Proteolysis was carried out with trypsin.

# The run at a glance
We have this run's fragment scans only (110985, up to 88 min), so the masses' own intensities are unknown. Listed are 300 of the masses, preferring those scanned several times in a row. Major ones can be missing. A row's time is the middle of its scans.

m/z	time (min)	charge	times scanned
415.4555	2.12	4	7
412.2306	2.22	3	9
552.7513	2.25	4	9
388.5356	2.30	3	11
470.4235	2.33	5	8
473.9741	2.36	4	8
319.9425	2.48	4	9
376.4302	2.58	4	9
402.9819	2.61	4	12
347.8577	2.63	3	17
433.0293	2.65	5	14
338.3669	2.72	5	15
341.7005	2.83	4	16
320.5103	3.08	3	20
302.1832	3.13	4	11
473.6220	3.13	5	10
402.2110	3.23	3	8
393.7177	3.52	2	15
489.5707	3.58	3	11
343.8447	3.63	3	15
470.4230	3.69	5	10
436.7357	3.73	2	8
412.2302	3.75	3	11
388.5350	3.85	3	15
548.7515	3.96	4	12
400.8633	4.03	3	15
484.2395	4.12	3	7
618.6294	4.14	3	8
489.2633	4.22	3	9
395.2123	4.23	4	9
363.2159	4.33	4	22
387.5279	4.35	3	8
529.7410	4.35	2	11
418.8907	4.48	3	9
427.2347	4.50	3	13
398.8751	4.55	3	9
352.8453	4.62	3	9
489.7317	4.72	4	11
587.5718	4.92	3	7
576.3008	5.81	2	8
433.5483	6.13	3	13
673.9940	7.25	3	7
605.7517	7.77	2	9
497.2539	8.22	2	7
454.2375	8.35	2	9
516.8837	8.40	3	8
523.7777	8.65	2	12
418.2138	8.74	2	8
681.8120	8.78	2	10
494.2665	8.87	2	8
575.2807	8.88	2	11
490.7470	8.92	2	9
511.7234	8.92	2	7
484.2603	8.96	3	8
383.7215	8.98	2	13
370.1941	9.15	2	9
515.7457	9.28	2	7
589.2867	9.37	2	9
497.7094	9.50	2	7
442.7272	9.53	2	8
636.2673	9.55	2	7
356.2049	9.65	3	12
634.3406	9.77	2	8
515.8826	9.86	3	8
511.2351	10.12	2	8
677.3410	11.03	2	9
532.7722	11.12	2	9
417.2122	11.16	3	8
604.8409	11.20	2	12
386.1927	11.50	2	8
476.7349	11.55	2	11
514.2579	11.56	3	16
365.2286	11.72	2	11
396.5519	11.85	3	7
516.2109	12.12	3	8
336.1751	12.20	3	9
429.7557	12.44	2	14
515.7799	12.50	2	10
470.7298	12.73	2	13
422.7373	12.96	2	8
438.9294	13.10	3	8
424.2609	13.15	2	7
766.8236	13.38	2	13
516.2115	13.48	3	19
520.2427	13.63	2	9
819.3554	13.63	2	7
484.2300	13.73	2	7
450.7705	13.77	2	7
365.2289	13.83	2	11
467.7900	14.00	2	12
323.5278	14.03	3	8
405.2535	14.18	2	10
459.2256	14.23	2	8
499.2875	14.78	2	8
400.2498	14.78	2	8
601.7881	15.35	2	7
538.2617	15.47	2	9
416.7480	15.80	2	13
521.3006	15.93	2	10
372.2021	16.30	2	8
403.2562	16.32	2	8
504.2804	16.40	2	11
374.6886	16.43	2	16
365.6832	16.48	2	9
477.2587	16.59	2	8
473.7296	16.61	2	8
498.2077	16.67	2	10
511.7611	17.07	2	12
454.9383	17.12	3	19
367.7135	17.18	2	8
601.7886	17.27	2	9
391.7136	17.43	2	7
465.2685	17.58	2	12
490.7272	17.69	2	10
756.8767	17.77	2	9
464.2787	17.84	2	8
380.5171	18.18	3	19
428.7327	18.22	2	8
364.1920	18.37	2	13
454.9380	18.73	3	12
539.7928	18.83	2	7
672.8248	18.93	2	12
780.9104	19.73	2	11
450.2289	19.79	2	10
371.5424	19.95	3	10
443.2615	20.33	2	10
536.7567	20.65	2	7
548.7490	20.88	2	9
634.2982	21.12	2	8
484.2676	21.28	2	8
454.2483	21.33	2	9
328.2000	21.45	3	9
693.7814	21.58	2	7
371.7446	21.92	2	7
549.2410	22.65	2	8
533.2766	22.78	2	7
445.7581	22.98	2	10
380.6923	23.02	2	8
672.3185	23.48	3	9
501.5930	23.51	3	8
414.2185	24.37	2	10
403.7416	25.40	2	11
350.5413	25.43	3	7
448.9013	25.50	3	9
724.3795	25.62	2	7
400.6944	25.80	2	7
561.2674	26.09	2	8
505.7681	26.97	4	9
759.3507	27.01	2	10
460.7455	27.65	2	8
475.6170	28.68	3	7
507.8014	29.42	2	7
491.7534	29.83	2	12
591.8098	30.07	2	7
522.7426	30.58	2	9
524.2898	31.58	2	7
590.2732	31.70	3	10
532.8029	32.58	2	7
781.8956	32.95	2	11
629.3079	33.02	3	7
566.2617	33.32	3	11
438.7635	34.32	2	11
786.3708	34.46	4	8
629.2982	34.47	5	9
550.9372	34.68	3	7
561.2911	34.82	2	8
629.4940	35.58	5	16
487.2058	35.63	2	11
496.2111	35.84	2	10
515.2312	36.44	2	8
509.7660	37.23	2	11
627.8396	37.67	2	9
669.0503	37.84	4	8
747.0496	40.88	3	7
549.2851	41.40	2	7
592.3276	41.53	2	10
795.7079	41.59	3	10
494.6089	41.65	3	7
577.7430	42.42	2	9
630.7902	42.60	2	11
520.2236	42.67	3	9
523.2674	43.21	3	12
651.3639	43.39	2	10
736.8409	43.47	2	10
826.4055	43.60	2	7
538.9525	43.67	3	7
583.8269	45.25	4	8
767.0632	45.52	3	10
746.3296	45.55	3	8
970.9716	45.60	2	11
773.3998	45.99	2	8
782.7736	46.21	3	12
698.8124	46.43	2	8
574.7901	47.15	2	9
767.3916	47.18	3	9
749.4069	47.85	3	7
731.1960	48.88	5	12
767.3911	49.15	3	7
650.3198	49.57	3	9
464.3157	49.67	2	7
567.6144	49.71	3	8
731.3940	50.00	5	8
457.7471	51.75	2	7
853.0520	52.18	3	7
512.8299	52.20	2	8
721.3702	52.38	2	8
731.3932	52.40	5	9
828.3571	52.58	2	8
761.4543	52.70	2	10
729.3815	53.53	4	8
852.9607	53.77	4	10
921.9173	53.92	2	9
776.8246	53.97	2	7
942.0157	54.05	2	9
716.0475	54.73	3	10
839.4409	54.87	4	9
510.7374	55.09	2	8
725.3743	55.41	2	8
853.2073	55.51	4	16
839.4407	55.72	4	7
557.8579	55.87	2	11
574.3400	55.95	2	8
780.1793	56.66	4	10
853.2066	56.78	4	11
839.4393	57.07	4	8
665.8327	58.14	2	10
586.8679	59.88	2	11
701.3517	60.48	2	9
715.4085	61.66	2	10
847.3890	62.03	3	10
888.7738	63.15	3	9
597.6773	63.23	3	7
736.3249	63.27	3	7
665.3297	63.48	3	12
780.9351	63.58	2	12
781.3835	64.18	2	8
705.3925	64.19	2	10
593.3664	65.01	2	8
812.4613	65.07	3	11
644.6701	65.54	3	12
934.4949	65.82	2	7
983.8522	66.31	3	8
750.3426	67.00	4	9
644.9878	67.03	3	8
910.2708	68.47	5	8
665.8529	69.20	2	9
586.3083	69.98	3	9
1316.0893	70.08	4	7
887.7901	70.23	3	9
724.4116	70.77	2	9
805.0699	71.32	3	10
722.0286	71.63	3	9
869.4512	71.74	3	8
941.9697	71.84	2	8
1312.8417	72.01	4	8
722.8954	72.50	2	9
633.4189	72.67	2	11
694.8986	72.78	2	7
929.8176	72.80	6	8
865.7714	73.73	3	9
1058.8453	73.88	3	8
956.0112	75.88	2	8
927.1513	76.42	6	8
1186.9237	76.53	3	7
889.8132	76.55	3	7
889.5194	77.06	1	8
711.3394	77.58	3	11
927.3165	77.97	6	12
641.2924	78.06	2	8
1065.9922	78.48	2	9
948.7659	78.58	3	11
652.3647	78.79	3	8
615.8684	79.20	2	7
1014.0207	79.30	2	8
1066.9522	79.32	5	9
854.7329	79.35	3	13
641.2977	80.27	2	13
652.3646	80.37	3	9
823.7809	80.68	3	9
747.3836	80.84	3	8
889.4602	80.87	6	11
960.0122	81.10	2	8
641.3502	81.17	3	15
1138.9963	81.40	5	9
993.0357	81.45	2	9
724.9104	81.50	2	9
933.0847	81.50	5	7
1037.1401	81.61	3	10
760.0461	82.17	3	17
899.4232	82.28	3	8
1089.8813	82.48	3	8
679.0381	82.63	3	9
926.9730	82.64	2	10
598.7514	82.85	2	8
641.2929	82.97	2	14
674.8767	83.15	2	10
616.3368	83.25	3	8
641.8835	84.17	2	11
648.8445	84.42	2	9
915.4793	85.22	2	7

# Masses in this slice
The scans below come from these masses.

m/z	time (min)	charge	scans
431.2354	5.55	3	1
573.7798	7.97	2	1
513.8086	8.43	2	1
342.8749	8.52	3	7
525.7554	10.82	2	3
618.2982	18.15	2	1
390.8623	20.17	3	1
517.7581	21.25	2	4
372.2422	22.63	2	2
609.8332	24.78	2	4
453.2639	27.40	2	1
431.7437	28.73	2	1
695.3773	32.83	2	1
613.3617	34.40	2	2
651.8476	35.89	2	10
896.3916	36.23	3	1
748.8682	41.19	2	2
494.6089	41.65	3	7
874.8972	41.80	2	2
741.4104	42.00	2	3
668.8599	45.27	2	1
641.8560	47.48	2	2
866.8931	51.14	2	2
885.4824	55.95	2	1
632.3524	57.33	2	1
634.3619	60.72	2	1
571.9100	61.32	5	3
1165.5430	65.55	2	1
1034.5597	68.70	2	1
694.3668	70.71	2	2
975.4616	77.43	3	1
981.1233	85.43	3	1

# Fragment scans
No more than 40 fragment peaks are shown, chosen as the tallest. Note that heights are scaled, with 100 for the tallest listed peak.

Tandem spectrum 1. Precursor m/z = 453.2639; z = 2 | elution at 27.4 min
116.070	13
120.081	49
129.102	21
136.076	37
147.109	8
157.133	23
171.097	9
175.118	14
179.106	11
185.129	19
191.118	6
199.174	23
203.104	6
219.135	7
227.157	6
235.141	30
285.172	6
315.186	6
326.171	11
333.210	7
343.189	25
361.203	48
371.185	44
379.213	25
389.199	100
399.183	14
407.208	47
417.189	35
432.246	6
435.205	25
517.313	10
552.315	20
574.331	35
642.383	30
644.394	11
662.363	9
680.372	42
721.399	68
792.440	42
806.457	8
Top hit: IAFGTAGLR, 0.99
Ion assignments: [(175.118, "y1"), (517.313, "y5"), (574.331, "y6"), (721.399, "y7"), (361.203, "y7^2+"), (792.440, "y8"), (185.129, "b2"), (157.133, "a2"), (120.081, "imm F")]

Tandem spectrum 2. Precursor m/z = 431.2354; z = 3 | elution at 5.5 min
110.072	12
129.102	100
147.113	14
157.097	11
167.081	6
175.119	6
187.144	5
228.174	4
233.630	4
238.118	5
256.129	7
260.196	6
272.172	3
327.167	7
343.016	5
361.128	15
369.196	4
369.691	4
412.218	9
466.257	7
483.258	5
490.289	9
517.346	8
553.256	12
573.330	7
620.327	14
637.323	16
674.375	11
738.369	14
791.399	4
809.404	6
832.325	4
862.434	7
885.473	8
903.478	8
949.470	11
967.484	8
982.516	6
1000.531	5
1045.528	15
Top hit: VKPSAATM(ox)ETLK, 0.99
Ion assignments: [(147.113, "y1"), (260.196, "y2"), (490.289, "y4"), (637.323, "y5"), (738.369, "y6"), (369.691, "y6^2+"), (809.404, "y7"), (967.484, "y9"), (228.174, "b2"), (129.102, "y1-H2O"), (674.375, "y6-CH4SO"), (791.399, "y7-H2O"), (862.434, "y8-H2O"), (903.478, "y9-CH4SO"), (949.470, "y9-H2O"), (1000.531, "y10-CH4SO"), (238.118, "internal PSA-H2O"), (256.129, "internal PSA"), (327.167, "internal PSAA")]

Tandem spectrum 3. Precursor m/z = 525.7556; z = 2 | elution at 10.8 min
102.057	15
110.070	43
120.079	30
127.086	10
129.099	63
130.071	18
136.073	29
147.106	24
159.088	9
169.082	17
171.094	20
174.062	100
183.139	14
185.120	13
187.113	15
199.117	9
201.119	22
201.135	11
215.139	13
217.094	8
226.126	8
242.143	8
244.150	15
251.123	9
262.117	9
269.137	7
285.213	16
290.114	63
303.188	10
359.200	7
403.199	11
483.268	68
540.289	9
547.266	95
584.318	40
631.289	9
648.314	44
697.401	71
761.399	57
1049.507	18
Top hit: SW(ox)LTPM(ox)GAR, 0.30; or SW(ox)LTP(ox)MGAR, 0.05; or other, 0.65
Localization is not certain.
Ion assignments (first sequence): [(547.266, "y5"), (648.314, "y6"), (761.399, "y7"), (290.114, "b2"), (403.199, "b3"), (217.094, "y4-NH3^2+"), (483.268, "y5-CH4SO"), (584.318, "y6-CH4SO"), (631.289, "y6-NH3"), (697.401, "y7-CH4SO"), (262.117, "a2")]

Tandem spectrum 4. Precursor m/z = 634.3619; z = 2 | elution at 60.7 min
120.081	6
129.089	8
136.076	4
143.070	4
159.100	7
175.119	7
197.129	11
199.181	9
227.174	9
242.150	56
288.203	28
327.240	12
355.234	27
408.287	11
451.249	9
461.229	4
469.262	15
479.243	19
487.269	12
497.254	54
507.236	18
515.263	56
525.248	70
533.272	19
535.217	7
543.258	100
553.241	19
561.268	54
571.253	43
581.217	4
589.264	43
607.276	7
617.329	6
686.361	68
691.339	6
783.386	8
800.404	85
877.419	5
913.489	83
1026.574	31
Top hit: GALLINPWDIR, 0.99
Ion assignments: [(175.119, "y1"), (288.203, "y2"), (686.361, "y5"), (800.404, "y6"), (913.489, "y7"), (1026.574, "y8"), (242.150, "b3"), (355.234, "b4"), (327.240, "a4")]

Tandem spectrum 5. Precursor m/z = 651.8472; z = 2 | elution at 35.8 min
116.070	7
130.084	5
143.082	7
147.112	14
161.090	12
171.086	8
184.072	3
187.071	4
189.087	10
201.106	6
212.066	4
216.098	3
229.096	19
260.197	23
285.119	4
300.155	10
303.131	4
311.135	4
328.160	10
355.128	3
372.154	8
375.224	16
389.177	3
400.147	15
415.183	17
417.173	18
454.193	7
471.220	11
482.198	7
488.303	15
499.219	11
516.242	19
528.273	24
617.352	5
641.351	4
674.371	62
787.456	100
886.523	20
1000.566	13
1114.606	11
Top hit: STNNVIGEIDIK, 0.99
Ion assignments: [(147.112, "y1"), (260.197, "y2"), (375.224, "y3"), (488.303, "y4"), (617.352, "y5"), (674.371, "y6"), (787.456, "y7"), (886.523, "y8"), (1000.566, "y9"), (1114.606, "y10"), (189.087, "b2"), (303.131, "b3"), (417.173, "b4"), (516.242, "b5"), (130.084, "y1-NH3"), (285.119, "b3-H2O"), (400.147, "b4-NH3"), (499.219, "b5-NH3"), (161.090, "a2"), (389.177, "a4"), (187.071, "internal GE"), (216.098, "internal TN"), (300.155, "internal IGE"), (328.160, "internal NNV"), (415.183, "internal GEID")]

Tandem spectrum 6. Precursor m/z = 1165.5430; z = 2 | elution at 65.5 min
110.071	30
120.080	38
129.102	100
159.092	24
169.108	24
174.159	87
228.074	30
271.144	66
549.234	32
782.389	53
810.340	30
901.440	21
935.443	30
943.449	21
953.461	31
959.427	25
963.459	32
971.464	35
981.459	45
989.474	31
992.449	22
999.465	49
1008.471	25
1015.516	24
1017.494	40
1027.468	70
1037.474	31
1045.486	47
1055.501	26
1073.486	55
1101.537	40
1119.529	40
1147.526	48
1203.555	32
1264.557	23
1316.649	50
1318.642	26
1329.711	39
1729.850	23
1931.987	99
Top hit: no peptide assigned

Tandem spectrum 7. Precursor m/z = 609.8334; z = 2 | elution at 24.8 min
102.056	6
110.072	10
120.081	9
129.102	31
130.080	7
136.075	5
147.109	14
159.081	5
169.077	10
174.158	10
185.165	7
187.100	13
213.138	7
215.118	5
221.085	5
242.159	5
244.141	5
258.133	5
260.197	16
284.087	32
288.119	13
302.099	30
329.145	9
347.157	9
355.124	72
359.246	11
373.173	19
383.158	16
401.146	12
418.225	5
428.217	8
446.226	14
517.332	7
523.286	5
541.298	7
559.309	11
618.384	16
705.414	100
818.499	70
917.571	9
Top hit: EGDVISTSAVIK, 0.99
Ion assignments: [(260.197, "y2"), (517.332, "y5"), (618.384, "y6"), (705.414, "y7"), (818.499, "y8"), (917.571, "y9"), (302.099, "b3"), (129.102, "y1-H2O"), (284.087, "b3-H2O"), (383.158, "b4-H2O"), (102.056, "a1"), (347.157, "internal STSA")]

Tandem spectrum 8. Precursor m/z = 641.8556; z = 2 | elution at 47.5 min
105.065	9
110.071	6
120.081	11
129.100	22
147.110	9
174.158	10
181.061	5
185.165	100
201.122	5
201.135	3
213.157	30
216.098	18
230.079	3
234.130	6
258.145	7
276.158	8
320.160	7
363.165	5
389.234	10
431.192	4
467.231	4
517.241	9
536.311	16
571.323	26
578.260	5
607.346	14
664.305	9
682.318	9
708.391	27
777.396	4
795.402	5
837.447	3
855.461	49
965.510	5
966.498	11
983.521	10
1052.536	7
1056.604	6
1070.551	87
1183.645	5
Top hit: VISQFTAFIEK, 0.99
Ion assignments: [(147.110, "y1"), (276.158, "y2"), (389.234, "y3"), (536.311, "y4"), (607.346, "y5"), (708.391, "y6"), (855.461, "y7"), (983.521, "y8"), (1070.551, "y9"), (1183.645, "y10"), (213.157, "b2"), (258.145, "y2-H2O"), (837.447, "y7-H2O"), (965.510, "y8-H2O"), (966.498, "y8-NH3"), (1052.536, "y9-H2O"), (185.165, "a2"), (201.122, "internal IS"), (216.098, "internal SQ"), (320.160, "internal FTA"), (363.165, "internal SQF"), (467.231, "internal FTAF"), (120.081, "imm F")]

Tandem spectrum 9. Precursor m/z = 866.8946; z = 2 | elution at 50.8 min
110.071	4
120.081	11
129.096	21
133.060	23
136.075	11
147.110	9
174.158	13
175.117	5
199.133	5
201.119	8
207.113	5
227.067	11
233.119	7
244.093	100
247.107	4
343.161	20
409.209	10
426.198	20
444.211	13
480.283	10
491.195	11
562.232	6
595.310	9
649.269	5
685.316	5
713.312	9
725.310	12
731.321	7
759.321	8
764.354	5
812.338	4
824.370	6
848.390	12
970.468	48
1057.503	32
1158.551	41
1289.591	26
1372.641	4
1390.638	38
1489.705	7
Top hit: DQVTMTSPFMDAYVK, 0.90
Ion assignments: [(480.283, "y4"), (595.310, "y5"), (970.468, "y8"), (1057.503, "y9"), (1158.551, "y10"), (1289.591, "y11"), (1390.638, "y12"), (1489.705, "y13"), (244.093, "b2"), (343.161, "b3"), (444.211, "b4"), (1372.641, "y12-H2O"), (227.067, "b2-NH3"), (426.198, "b4-H2O"), (491.195, "internal PFMD"), (562.232, "internal PFMDA"), (120.081, "imm F"), (136.075, "imm Y")]

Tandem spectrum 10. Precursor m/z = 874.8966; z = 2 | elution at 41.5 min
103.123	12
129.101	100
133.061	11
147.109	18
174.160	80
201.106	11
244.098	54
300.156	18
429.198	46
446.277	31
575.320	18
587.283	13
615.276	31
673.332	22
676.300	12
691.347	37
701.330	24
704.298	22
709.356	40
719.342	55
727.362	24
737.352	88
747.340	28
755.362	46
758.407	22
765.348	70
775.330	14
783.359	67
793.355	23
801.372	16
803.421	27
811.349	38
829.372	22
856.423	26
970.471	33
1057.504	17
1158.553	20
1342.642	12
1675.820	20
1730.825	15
Compared with scan 9, the neutral mass is about 16.00 Da heavier. The peaks in common include scan 9's y8, y9 and y10.
Top hit: DQVTM(ox)TSPFMDAYVK, 0.60; or other, 0.40
Ion assignments: [(970.471, "y8"), (1057.504, "y9"), (1158.553, "y10"), (129.101, "y1-H2O"), (1342.642, "y12-CH4SO")]

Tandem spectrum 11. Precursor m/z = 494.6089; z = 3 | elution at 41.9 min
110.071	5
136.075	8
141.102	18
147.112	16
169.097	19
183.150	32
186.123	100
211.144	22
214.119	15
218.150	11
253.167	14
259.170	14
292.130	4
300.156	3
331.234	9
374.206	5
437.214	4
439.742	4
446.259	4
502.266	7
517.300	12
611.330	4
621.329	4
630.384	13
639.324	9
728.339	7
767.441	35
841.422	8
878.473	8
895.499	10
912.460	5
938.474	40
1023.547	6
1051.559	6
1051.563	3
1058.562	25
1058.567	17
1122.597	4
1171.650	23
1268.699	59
Top hit: NVPLYQHLADLAK, 0.99
Ion assignments: [(147.112, "y1"), (218.150, "y2"), (331.234, "y3"), (446.259, "y4"), (517.300, "y5"), (630.384, "y6"), (767.441, "y7"), (895.499, "y8"), (1058.562, "y9"), (1171.650, "y10"), (1268.699, "y11"), (214.119, "b2"), (878.473, "y8-NH3"), (439.742, "y8-NH3^2+"), (186.123, "a2"), (183.150, "internal PL-CO"), (211.144, "internal PL"), (292.130, "internal YQ"), (300.156, "internal LAD"), (374.206, "internal PLY"), (437.214, "internal HLAD"), (502.266, "internal PLYQ"), (639.324, "internal PLYQH"), (110.071, "imm H"), (136.075, "imm Y")]

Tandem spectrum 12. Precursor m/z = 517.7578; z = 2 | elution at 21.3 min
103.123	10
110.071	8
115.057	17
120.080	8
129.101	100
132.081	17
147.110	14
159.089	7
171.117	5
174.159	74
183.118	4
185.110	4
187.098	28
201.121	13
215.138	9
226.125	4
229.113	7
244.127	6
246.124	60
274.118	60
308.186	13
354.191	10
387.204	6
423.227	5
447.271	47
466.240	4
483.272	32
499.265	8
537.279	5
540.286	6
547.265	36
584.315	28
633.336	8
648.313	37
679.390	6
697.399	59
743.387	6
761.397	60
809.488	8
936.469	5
Top hit: SWLTPM(ox)GAR, 0.30; or SWLTP(ox)MGAR, 0.05; or other, 0.65
Localization is not certain.
Ion assignments (first sequence): [(547.265, "y5"), (648.313, "y6"), (761.397, "y7"), (274.118, "b2"), (387.204, "b3"), (584.315, "y6-CH4SO"), (697.399, "y7-CH4SO"), (743.387, "y7-H2O"), (246.124, "a2"), (159.089, "imm W")]

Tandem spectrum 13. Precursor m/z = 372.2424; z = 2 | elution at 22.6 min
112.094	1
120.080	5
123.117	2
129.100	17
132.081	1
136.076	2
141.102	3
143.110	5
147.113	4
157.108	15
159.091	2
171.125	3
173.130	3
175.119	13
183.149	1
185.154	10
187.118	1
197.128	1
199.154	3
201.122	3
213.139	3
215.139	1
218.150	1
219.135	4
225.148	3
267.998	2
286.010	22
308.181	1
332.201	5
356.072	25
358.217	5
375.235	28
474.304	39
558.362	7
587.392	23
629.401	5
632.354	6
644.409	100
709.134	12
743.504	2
Top hit: VGLVSIR, 0.99
Ion assignments: [(175.119, "y1"), (375.235, "y3"), (474.304, "y4"), (587.392, "y5"), (644.409, "y6"), (157.108, "y1-H2O"), (173.130, "internal SI-CO"), (201.122, "internal SI")]

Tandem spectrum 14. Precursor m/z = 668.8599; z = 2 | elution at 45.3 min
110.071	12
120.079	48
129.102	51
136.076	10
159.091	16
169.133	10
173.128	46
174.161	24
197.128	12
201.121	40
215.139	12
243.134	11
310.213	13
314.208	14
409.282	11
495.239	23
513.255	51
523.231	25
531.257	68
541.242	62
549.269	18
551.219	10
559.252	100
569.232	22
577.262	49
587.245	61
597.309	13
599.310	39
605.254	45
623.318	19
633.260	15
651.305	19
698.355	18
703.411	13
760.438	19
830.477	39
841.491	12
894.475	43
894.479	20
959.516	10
Top hit: SIIEPVVSFAM(ox)K, 0.90
Ion assignments: [(698.355, "y6"), (894.475, "y8"), (201.121, "b2"), (314.208, "b3"), (129.102, "y1-H2O"), (830.477, "y8-CH4SO"), (959.516, "y9-CH4SO"), (173.128, "a2"), (120.079, "imm F")]

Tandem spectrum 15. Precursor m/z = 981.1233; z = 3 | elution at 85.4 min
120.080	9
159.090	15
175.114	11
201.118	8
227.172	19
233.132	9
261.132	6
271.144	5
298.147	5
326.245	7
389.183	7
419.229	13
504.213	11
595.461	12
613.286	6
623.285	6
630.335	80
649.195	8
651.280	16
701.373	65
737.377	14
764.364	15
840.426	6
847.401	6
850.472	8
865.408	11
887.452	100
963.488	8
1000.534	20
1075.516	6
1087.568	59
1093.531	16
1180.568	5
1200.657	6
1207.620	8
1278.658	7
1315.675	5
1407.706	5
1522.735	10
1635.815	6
Top hit: M(ox)IQDFLTDLSEDSDDISIWAPNPFR, 0.99
Ion assignments: [(630.335, "y5"), (701.373, "y6"), (887.452, "y7"), (1000.534, "y8"), (1087.568, "y9"), (1200.657, "y10"), (1315.675, "y11"), (389.183, "b3"), (504.213, "b4"), (651.280, "b5"), (764.364, "b6"), (865.408, "b7"), (1093.531, "b9"), (1180.568, "b10"), (847.401, "b7-H2O"), (1075.516, "b9-H2O"), (233.132, "a2"), (623.285, "a5"), (120.080, "imm F"), (159.090, "imm W")]

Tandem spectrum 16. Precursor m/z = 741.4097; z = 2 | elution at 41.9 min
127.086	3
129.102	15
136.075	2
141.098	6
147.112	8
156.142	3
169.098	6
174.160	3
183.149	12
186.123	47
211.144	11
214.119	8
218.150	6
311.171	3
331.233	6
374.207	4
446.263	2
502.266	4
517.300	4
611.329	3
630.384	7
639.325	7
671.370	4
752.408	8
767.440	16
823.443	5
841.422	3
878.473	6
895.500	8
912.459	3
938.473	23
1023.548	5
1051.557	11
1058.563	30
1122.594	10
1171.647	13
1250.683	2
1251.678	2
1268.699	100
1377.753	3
The same neutral mass as scan 11, in a different charge state and at about the same time. Recurring here: that scan's y4, y5, y6, y7, y8, y9, y10 and y11.
Top hit: NVPLYQHLADLAK, 0.99
Ion assignments: [(147.112, "y1"), (218.150, "y2"), (331.233, "y3"), (446.263, "y4"), (517.300, "y5"), (630.384, "y6"), (767.440, "y7"), (895.500, "y8"), (1058.563, "y9"), (1171.647, "y10"), (1268.699, "y11"), (214.119, "b2"), (311.171, "b3"), (129.102, "y1-H2O"), (878.473, "y8-NH3"), (1250.683, "y11-H2O"), (1251.678, "y11-NH3"), (186.123, "a2"), (183.149, "internal PL-CO"), (211.144, "internal PL"), (374.207, "internal PLY"), (502.266, "internal PLYQ"), (639.325, "internal PLYQH"), (752.408, "internal PLYQHL"), (136.075, "imm Y")]

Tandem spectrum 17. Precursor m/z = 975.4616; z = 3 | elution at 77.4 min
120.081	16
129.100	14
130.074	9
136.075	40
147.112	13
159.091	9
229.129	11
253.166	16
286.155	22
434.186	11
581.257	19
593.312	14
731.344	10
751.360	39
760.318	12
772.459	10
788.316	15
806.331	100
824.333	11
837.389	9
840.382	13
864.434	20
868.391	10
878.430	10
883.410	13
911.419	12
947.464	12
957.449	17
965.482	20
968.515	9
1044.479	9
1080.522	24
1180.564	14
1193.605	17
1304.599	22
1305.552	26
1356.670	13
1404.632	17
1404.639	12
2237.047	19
Top hit: VWLSFTHDGDM(ox)VYYLDTIGLFDDGK via the M+1 peak, 0.90
Ion assignments: [(147.112, "y1"), (434.186, "y4"), (581.257, "y5"), (751.360, "y7"), (864.434, "y8"), (965.482, "y9"), (1080.522, "y10"), (1193.605, "y11"), (1356.670, "y12"), (883.410, "y15^2+"), (286.155, "b2"), (1305.552, "b11"), (1404.632, "b12"), (129.100, "y1-H2O"), (947.464, "y9-H2O"), (120.081, "imm F"), (136.075, "imm Y"), (159.091, "imm W")]

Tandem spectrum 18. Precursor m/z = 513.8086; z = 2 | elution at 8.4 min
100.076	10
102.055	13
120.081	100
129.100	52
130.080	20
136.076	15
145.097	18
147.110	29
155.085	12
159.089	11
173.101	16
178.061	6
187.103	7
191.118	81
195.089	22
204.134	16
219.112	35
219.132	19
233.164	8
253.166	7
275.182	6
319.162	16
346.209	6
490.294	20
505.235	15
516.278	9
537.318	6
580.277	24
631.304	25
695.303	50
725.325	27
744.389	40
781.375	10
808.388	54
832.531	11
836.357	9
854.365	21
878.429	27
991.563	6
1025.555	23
Top hit: GHTKIPFVK, 0.90
Ion assignments: [(147.110, "y1"), (490.294, "y4"), (832.531, "y7"), (195.089, "b2"), (537.318, "b5"), (120.081, "imm F")]

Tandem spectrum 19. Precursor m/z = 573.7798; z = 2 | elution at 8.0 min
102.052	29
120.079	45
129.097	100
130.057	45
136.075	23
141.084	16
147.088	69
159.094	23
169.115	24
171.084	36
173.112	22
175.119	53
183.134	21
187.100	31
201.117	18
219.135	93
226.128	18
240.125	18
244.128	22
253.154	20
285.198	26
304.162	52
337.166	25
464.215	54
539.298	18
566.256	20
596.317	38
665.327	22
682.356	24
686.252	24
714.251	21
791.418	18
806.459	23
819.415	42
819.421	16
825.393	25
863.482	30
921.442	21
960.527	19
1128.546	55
Top hit: QPQQVFDER, 0.99
Ion assignments: [(175.119, "y1"), (304.162, "y2"), (566.256, "y4"), (665.327, "y5"), (921.442, "y7"), (825.393, "b7-H2O"), (120.079, "imm F")]

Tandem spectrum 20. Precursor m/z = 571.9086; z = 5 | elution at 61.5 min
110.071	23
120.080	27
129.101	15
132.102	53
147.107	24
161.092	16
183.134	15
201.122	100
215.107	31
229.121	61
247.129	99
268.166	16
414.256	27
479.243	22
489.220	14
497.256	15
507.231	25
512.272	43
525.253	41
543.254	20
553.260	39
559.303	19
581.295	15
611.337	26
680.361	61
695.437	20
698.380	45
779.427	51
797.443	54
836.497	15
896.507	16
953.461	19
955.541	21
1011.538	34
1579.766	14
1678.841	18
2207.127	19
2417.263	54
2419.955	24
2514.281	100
Top hit: DLIPPLDILDHEKEYEVHVSVPGIK, 0.60; or other, 0.40
Ion assignments: [(836.497, "y8"), (2207.127, "y19"), (2417.263, "y21"), (129.101, "y1-H2O"), (201.122, "a2"), (268.166, "internal PGI"), (110.071, "imm H")]

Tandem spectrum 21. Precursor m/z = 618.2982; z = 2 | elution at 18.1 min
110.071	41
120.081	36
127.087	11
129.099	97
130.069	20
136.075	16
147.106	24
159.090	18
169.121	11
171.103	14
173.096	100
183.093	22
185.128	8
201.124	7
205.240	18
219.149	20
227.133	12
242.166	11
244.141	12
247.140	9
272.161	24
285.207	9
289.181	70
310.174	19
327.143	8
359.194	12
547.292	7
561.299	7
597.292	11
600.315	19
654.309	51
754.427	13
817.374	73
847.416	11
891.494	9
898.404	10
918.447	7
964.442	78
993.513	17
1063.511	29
Top hit: TAVFYGGTEYK, 0.99
Ion assignments: [(310.174, "y2"), (597.292, "y5"), (654.309, "y6"), (817.374, "y7"), (964.442, "y8"), (1063.511, "y9"), (272.161, "b3"), (120.081, "imm F"), (136.075, "imm Y")]

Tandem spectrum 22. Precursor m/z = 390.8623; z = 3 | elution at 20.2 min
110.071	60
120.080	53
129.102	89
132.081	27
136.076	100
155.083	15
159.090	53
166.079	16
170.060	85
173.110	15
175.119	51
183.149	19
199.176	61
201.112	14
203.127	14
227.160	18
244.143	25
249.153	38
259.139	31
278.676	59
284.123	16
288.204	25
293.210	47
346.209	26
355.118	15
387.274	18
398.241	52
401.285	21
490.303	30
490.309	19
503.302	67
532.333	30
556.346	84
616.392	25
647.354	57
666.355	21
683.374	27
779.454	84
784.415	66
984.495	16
Top hit: WAEHDMIIR, 0.80; or WAEHDMILR, 0.15
I/L variants: identical fragment masses.
Ion assignments (first sequence): [(175.119, "y1"), (288.204, "y2"), (401.285, "y3"), (532.333, "y4"), (647.354, "y5"), (784.415, "y6"), (984.495, "y8"), (110.071, "imm H"), (159.090, "imm W")]

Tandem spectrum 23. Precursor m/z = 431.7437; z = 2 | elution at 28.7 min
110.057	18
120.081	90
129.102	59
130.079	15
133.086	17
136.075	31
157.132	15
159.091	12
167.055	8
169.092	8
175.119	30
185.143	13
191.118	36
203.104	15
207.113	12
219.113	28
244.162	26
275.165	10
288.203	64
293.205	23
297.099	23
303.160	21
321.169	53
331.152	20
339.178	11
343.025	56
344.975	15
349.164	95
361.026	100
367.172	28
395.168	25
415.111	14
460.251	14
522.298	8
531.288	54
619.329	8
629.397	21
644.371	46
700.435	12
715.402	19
Top hit: FAIAGDLR, 0.99
Ion assignments: [(175.119, "y1"), (288.203, "y2"), (531.288, "y5"), (644.371, "y6"), (715.402, "y7"), (219.113, "b2"), (460.251, "b5"), (191.118, "a2"), (120.081, "imm F")]

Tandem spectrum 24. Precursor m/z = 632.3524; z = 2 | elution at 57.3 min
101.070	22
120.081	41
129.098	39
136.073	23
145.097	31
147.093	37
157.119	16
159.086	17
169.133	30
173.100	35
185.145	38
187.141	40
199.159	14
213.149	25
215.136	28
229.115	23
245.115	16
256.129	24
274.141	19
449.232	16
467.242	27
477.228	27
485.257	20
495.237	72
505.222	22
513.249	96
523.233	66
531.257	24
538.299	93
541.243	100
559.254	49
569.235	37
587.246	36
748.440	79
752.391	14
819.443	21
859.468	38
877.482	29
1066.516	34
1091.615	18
Top hit: TATIEPLPFFK, 0.99
Ion assignments: [(538.299, "y4"), (748.440, "y6"), (877.482, "y7"), (1091.615, "y9"), (274.141, "b3"), (859.468, "y7-H2O"), (256.129, "b3-H2O"), (145.097, "a2"), (120.081, "imm F")]

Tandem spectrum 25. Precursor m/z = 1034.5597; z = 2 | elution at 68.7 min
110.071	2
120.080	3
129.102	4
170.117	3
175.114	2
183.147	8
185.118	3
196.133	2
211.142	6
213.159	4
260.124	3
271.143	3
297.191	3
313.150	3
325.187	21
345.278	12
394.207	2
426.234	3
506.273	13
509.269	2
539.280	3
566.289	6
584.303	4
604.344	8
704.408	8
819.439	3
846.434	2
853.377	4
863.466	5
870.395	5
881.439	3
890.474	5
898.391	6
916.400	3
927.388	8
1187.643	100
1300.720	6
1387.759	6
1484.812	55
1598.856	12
Top hit: SATPINPSIPSLADVVPSFR, 0.99
Ion assignments: [(506.273, "y4"), (704.408, "y6"), (819.439, "y7"), (890.474, "y8"), (1187.643, "y11"), (1300.720, "y12"), (1387.759, "y13"), (1484.812, "y14"), (1598.856, "y15"), (260.124, "b3"), (584.303, "b6"), (566.289, "b6-H2O"), (863.466, "b9-H2O"), (325.187, "internal PIN"), (426.234, "internal TPIN"), (509.269, "internal PINPS"), (120.080, "imm F")]

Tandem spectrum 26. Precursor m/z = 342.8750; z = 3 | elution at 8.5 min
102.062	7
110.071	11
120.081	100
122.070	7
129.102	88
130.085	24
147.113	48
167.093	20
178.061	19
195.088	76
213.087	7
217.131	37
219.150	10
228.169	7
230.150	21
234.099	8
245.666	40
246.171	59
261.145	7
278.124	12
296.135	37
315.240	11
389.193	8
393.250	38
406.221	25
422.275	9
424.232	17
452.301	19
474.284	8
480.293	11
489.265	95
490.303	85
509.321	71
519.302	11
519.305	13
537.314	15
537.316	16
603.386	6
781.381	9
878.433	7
The same neutral mass as scan 18, in a different charge state and at about the same time. Recurring here: scan 18's b2, b5, y1 and y4.
Top hit: GHTKIPFVK, 0.99
Ion assignments: [(147.113, "y1"), (393.250, "y3"), (490.303, "y4"), (603.386, "y5"), (195.088, "b2"), (296.135, "b3"), (424.232, "b4"), (537.314, "b5"), (129.102, "y1-H2O"), (130.085, "y1-NH3"), (228.169, "y2-H2O"), (278.124, "b3-H2O"), (406.221, "b4-H2O"), (519.305, "b5-H2O"), (167.093, "a2"), (509.321, "a5"), (230.150, "internal TK"), (480.293, "internal HTKI"), (110.071, "imm H"), (120.081, "imm F")]

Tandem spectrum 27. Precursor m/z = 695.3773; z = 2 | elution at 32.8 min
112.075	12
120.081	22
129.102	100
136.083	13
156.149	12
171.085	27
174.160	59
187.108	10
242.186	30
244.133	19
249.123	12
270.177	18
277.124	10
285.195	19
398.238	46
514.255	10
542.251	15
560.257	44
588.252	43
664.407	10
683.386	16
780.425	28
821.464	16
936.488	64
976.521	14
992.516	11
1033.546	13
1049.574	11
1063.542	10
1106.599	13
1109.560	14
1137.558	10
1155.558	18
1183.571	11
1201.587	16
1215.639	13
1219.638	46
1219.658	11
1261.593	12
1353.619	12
Top hit: GLP(ox)GLPGVPGMPGPK, 0.35; or other, 0.65
Ion assignments: [(398.238, "y4"), (936.488, "y10"), (1049.574, "y11"), (1106.599, "y12"), (1219.658, "y13"), (992.516, "b11"), (129.102, "y1-H2O")]

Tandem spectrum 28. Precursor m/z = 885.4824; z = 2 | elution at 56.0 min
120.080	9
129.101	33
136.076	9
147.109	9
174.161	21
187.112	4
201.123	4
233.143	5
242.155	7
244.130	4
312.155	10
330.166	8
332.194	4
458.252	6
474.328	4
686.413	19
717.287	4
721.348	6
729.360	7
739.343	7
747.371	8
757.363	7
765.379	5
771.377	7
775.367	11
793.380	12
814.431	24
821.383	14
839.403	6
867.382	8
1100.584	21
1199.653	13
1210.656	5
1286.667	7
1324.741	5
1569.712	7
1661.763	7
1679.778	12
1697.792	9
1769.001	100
Top hit: LSELQVGDEIPDLTLK, 0.90
Ion assignments: [(474.328, "y4"), (686.413, "y6"), (1100.584, "y10"), (1199.653, "y11"), (201.123, "b2"), (330.166, "b3"), (129.101, "y1-H2O"), (312.155, "b3-H2O")]

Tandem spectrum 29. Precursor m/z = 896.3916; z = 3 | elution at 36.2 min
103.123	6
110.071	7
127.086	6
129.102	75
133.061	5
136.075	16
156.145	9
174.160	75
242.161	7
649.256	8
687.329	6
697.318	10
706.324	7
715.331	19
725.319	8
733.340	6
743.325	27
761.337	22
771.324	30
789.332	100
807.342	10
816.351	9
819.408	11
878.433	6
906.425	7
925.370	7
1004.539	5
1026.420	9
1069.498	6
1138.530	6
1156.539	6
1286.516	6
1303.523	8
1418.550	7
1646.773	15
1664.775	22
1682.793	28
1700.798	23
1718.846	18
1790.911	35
Top hit: GPSQAQHISYSLDGGYTFEHYTDN, 0.90
Ion assignments: [(133.061, "y1"), (649.256, "y5"), (925.370, "y7"), (1026.420, "y8"), (1303.523, "y11"), (1418.550, "y12"), (706.324, "b7"), (819.408, "b8"), (1069.498, "b10"), (1156.539, "b11"), (1138.530, "b11-H2O"), (127.086, "a2"), (110.071, "imm H"), (136.075, "imm Y")]

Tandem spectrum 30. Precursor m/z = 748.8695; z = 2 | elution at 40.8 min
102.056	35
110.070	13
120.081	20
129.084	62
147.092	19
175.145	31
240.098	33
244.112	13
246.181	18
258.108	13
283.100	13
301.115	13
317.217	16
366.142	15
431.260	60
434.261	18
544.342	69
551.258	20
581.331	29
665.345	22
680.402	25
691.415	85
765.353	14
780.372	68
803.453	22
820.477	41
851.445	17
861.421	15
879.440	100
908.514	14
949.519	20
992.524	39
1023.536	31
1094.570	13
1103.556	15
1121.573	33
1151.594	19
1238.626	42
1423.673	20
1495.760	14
Top hit: EQSGADDIVFSSLK via the M+1 peak, 0.99
Ion assignments: [(434.261, "y4"), (581.331, "y5"), (680.402, "y6"), (908.514, "y8"), (1023.536, "y9"), (1094.570, "y10"), (1151.594, "y11"), (1238.626, "y12"), (258.108, "b2"), (240.098, "b2-H2O"), (102.056, "a1"), (120.081, "imm F")]

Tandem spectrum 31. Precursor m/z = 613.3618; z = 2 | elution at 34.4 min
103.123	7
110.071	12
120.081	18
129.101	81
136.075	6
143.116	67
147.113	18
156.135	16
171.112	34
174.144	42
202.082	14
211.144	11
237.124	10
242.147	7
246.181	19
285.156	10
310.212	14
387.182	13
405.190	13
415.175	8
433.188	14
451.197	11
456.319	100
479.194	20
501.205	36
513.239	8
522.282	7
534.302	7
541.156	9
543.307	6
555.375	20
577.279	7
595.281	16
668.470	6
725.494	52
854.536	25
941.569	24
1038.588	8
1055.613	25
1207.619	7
Top hit: AVNSEGLVPIVK, 0.99
Ion assignments: [(147.113, "y1"), (246.181, "y2"), (456.319, "y4"), (668.470, "y6"), (725.494, "y7"), (854.536, "y8"), (941.569, "y9"), (1055.613, "y10"), (171.112, "b2"), (285.156, "b3"), (129.101, "y1-H2O"), (1038.588, "y10-NH3"), (143.116, "a2"), (202.082, "internal NS"), (211.144, "internal PI"), (310.212, "internal LVP")]

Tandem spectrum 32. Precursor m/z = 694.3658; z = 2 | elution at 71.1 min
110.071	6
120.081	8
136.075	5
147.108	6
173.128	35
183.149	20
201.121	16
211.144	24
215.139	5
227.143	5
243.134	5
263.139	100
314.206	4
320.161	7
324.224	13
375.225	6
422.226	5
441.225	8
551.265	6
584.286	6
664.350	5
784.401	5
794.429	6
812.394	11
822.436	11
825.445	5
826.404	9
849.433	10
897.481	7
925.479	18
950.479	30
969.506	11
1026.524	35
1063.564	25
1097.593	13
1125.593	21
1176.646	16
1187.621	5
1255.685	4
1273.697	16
Top hit: SIIELEHFGVPF, 0.99
Ion assignments: [(263.139, "y2"), (1187.621, "y10"), (201.121, "b2"), (314.206, "b3"), (822.436, "b7"), (969.506, "b8"), (1026.524, "b9"), (1125.593, "b10"), (173.128, "a2"), (1097.593, "a10"), (215.139, "internal IE-CO"), (243.134, "internal IE"), (441.225, "internal HFGV"), (110.071, "imm H"), (120.081, "imm F")]

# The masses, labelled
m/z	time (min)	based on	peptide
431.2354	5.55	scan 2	VKPSAATM(ox)ETLK
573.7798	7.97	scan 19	QPQQVFDER
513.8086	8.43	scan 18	GHTKIPFVK
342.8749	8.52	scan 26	GHTKIPFVK
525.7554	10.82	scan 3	SW(ox)LTPM(ox)GAR (only a guess)
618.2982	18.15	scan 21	TAVFYGGTEYK
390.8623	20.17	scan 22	WAEHDMIIR (I or L uncertain)
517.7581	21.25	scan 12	SWLTPM(ox)GAR (only a guess)
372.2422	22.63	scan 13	VGLVSIR
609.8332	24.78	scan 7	EGDVISTSAVIK
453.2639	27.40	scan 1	IAFGTAGLR
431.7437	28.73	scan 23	FAIAGDLR
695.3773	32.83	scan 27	GLP(ox)GLPGVPGMPGPK (only a guess)
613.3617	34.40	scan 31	AVNSEGLVPIVK
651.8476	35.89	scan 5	STNNVIGEIDIK
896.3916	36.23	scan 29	GPSQAQHISYSLDGGYTFEHYTDN
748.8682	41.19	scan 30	EQSGADDIVFSSLK via the M+1 peak
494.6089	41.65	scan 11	NVPLYQHLADLAK
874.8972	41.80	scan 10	DQVTM(ox)TSPFMDAYVK (uncertain)
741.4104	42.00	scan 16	NVPLYQHLADLAK
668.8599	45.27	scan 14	SIIEPVVSFAM(ox)K
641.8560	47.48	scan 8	VISQFTAFIEK
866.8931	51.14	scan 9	DQVTMTSPFMDAYVK
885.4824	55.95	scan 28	LSELQVGDEIPDLTLK
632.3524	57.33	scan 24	TATIEPLPFFK
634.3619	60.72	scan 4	GALLINPWDIR
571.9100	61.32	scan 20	DLIPPLDILDHEKEYEVHVSVPGIK (uncertain)
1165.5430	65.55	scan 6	unknown
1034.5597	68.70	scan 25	SATPINPSIPSLADVVPSFR
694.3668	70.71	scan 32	SIIELEHFGVPF
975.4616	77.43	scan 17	VWLSFTHDGDM(ox)VYYLDTIGLFDDGK via the M+1 peak
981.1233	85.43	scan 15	M(ox)IQDFLTDLSEDSDDISIWAPNPFR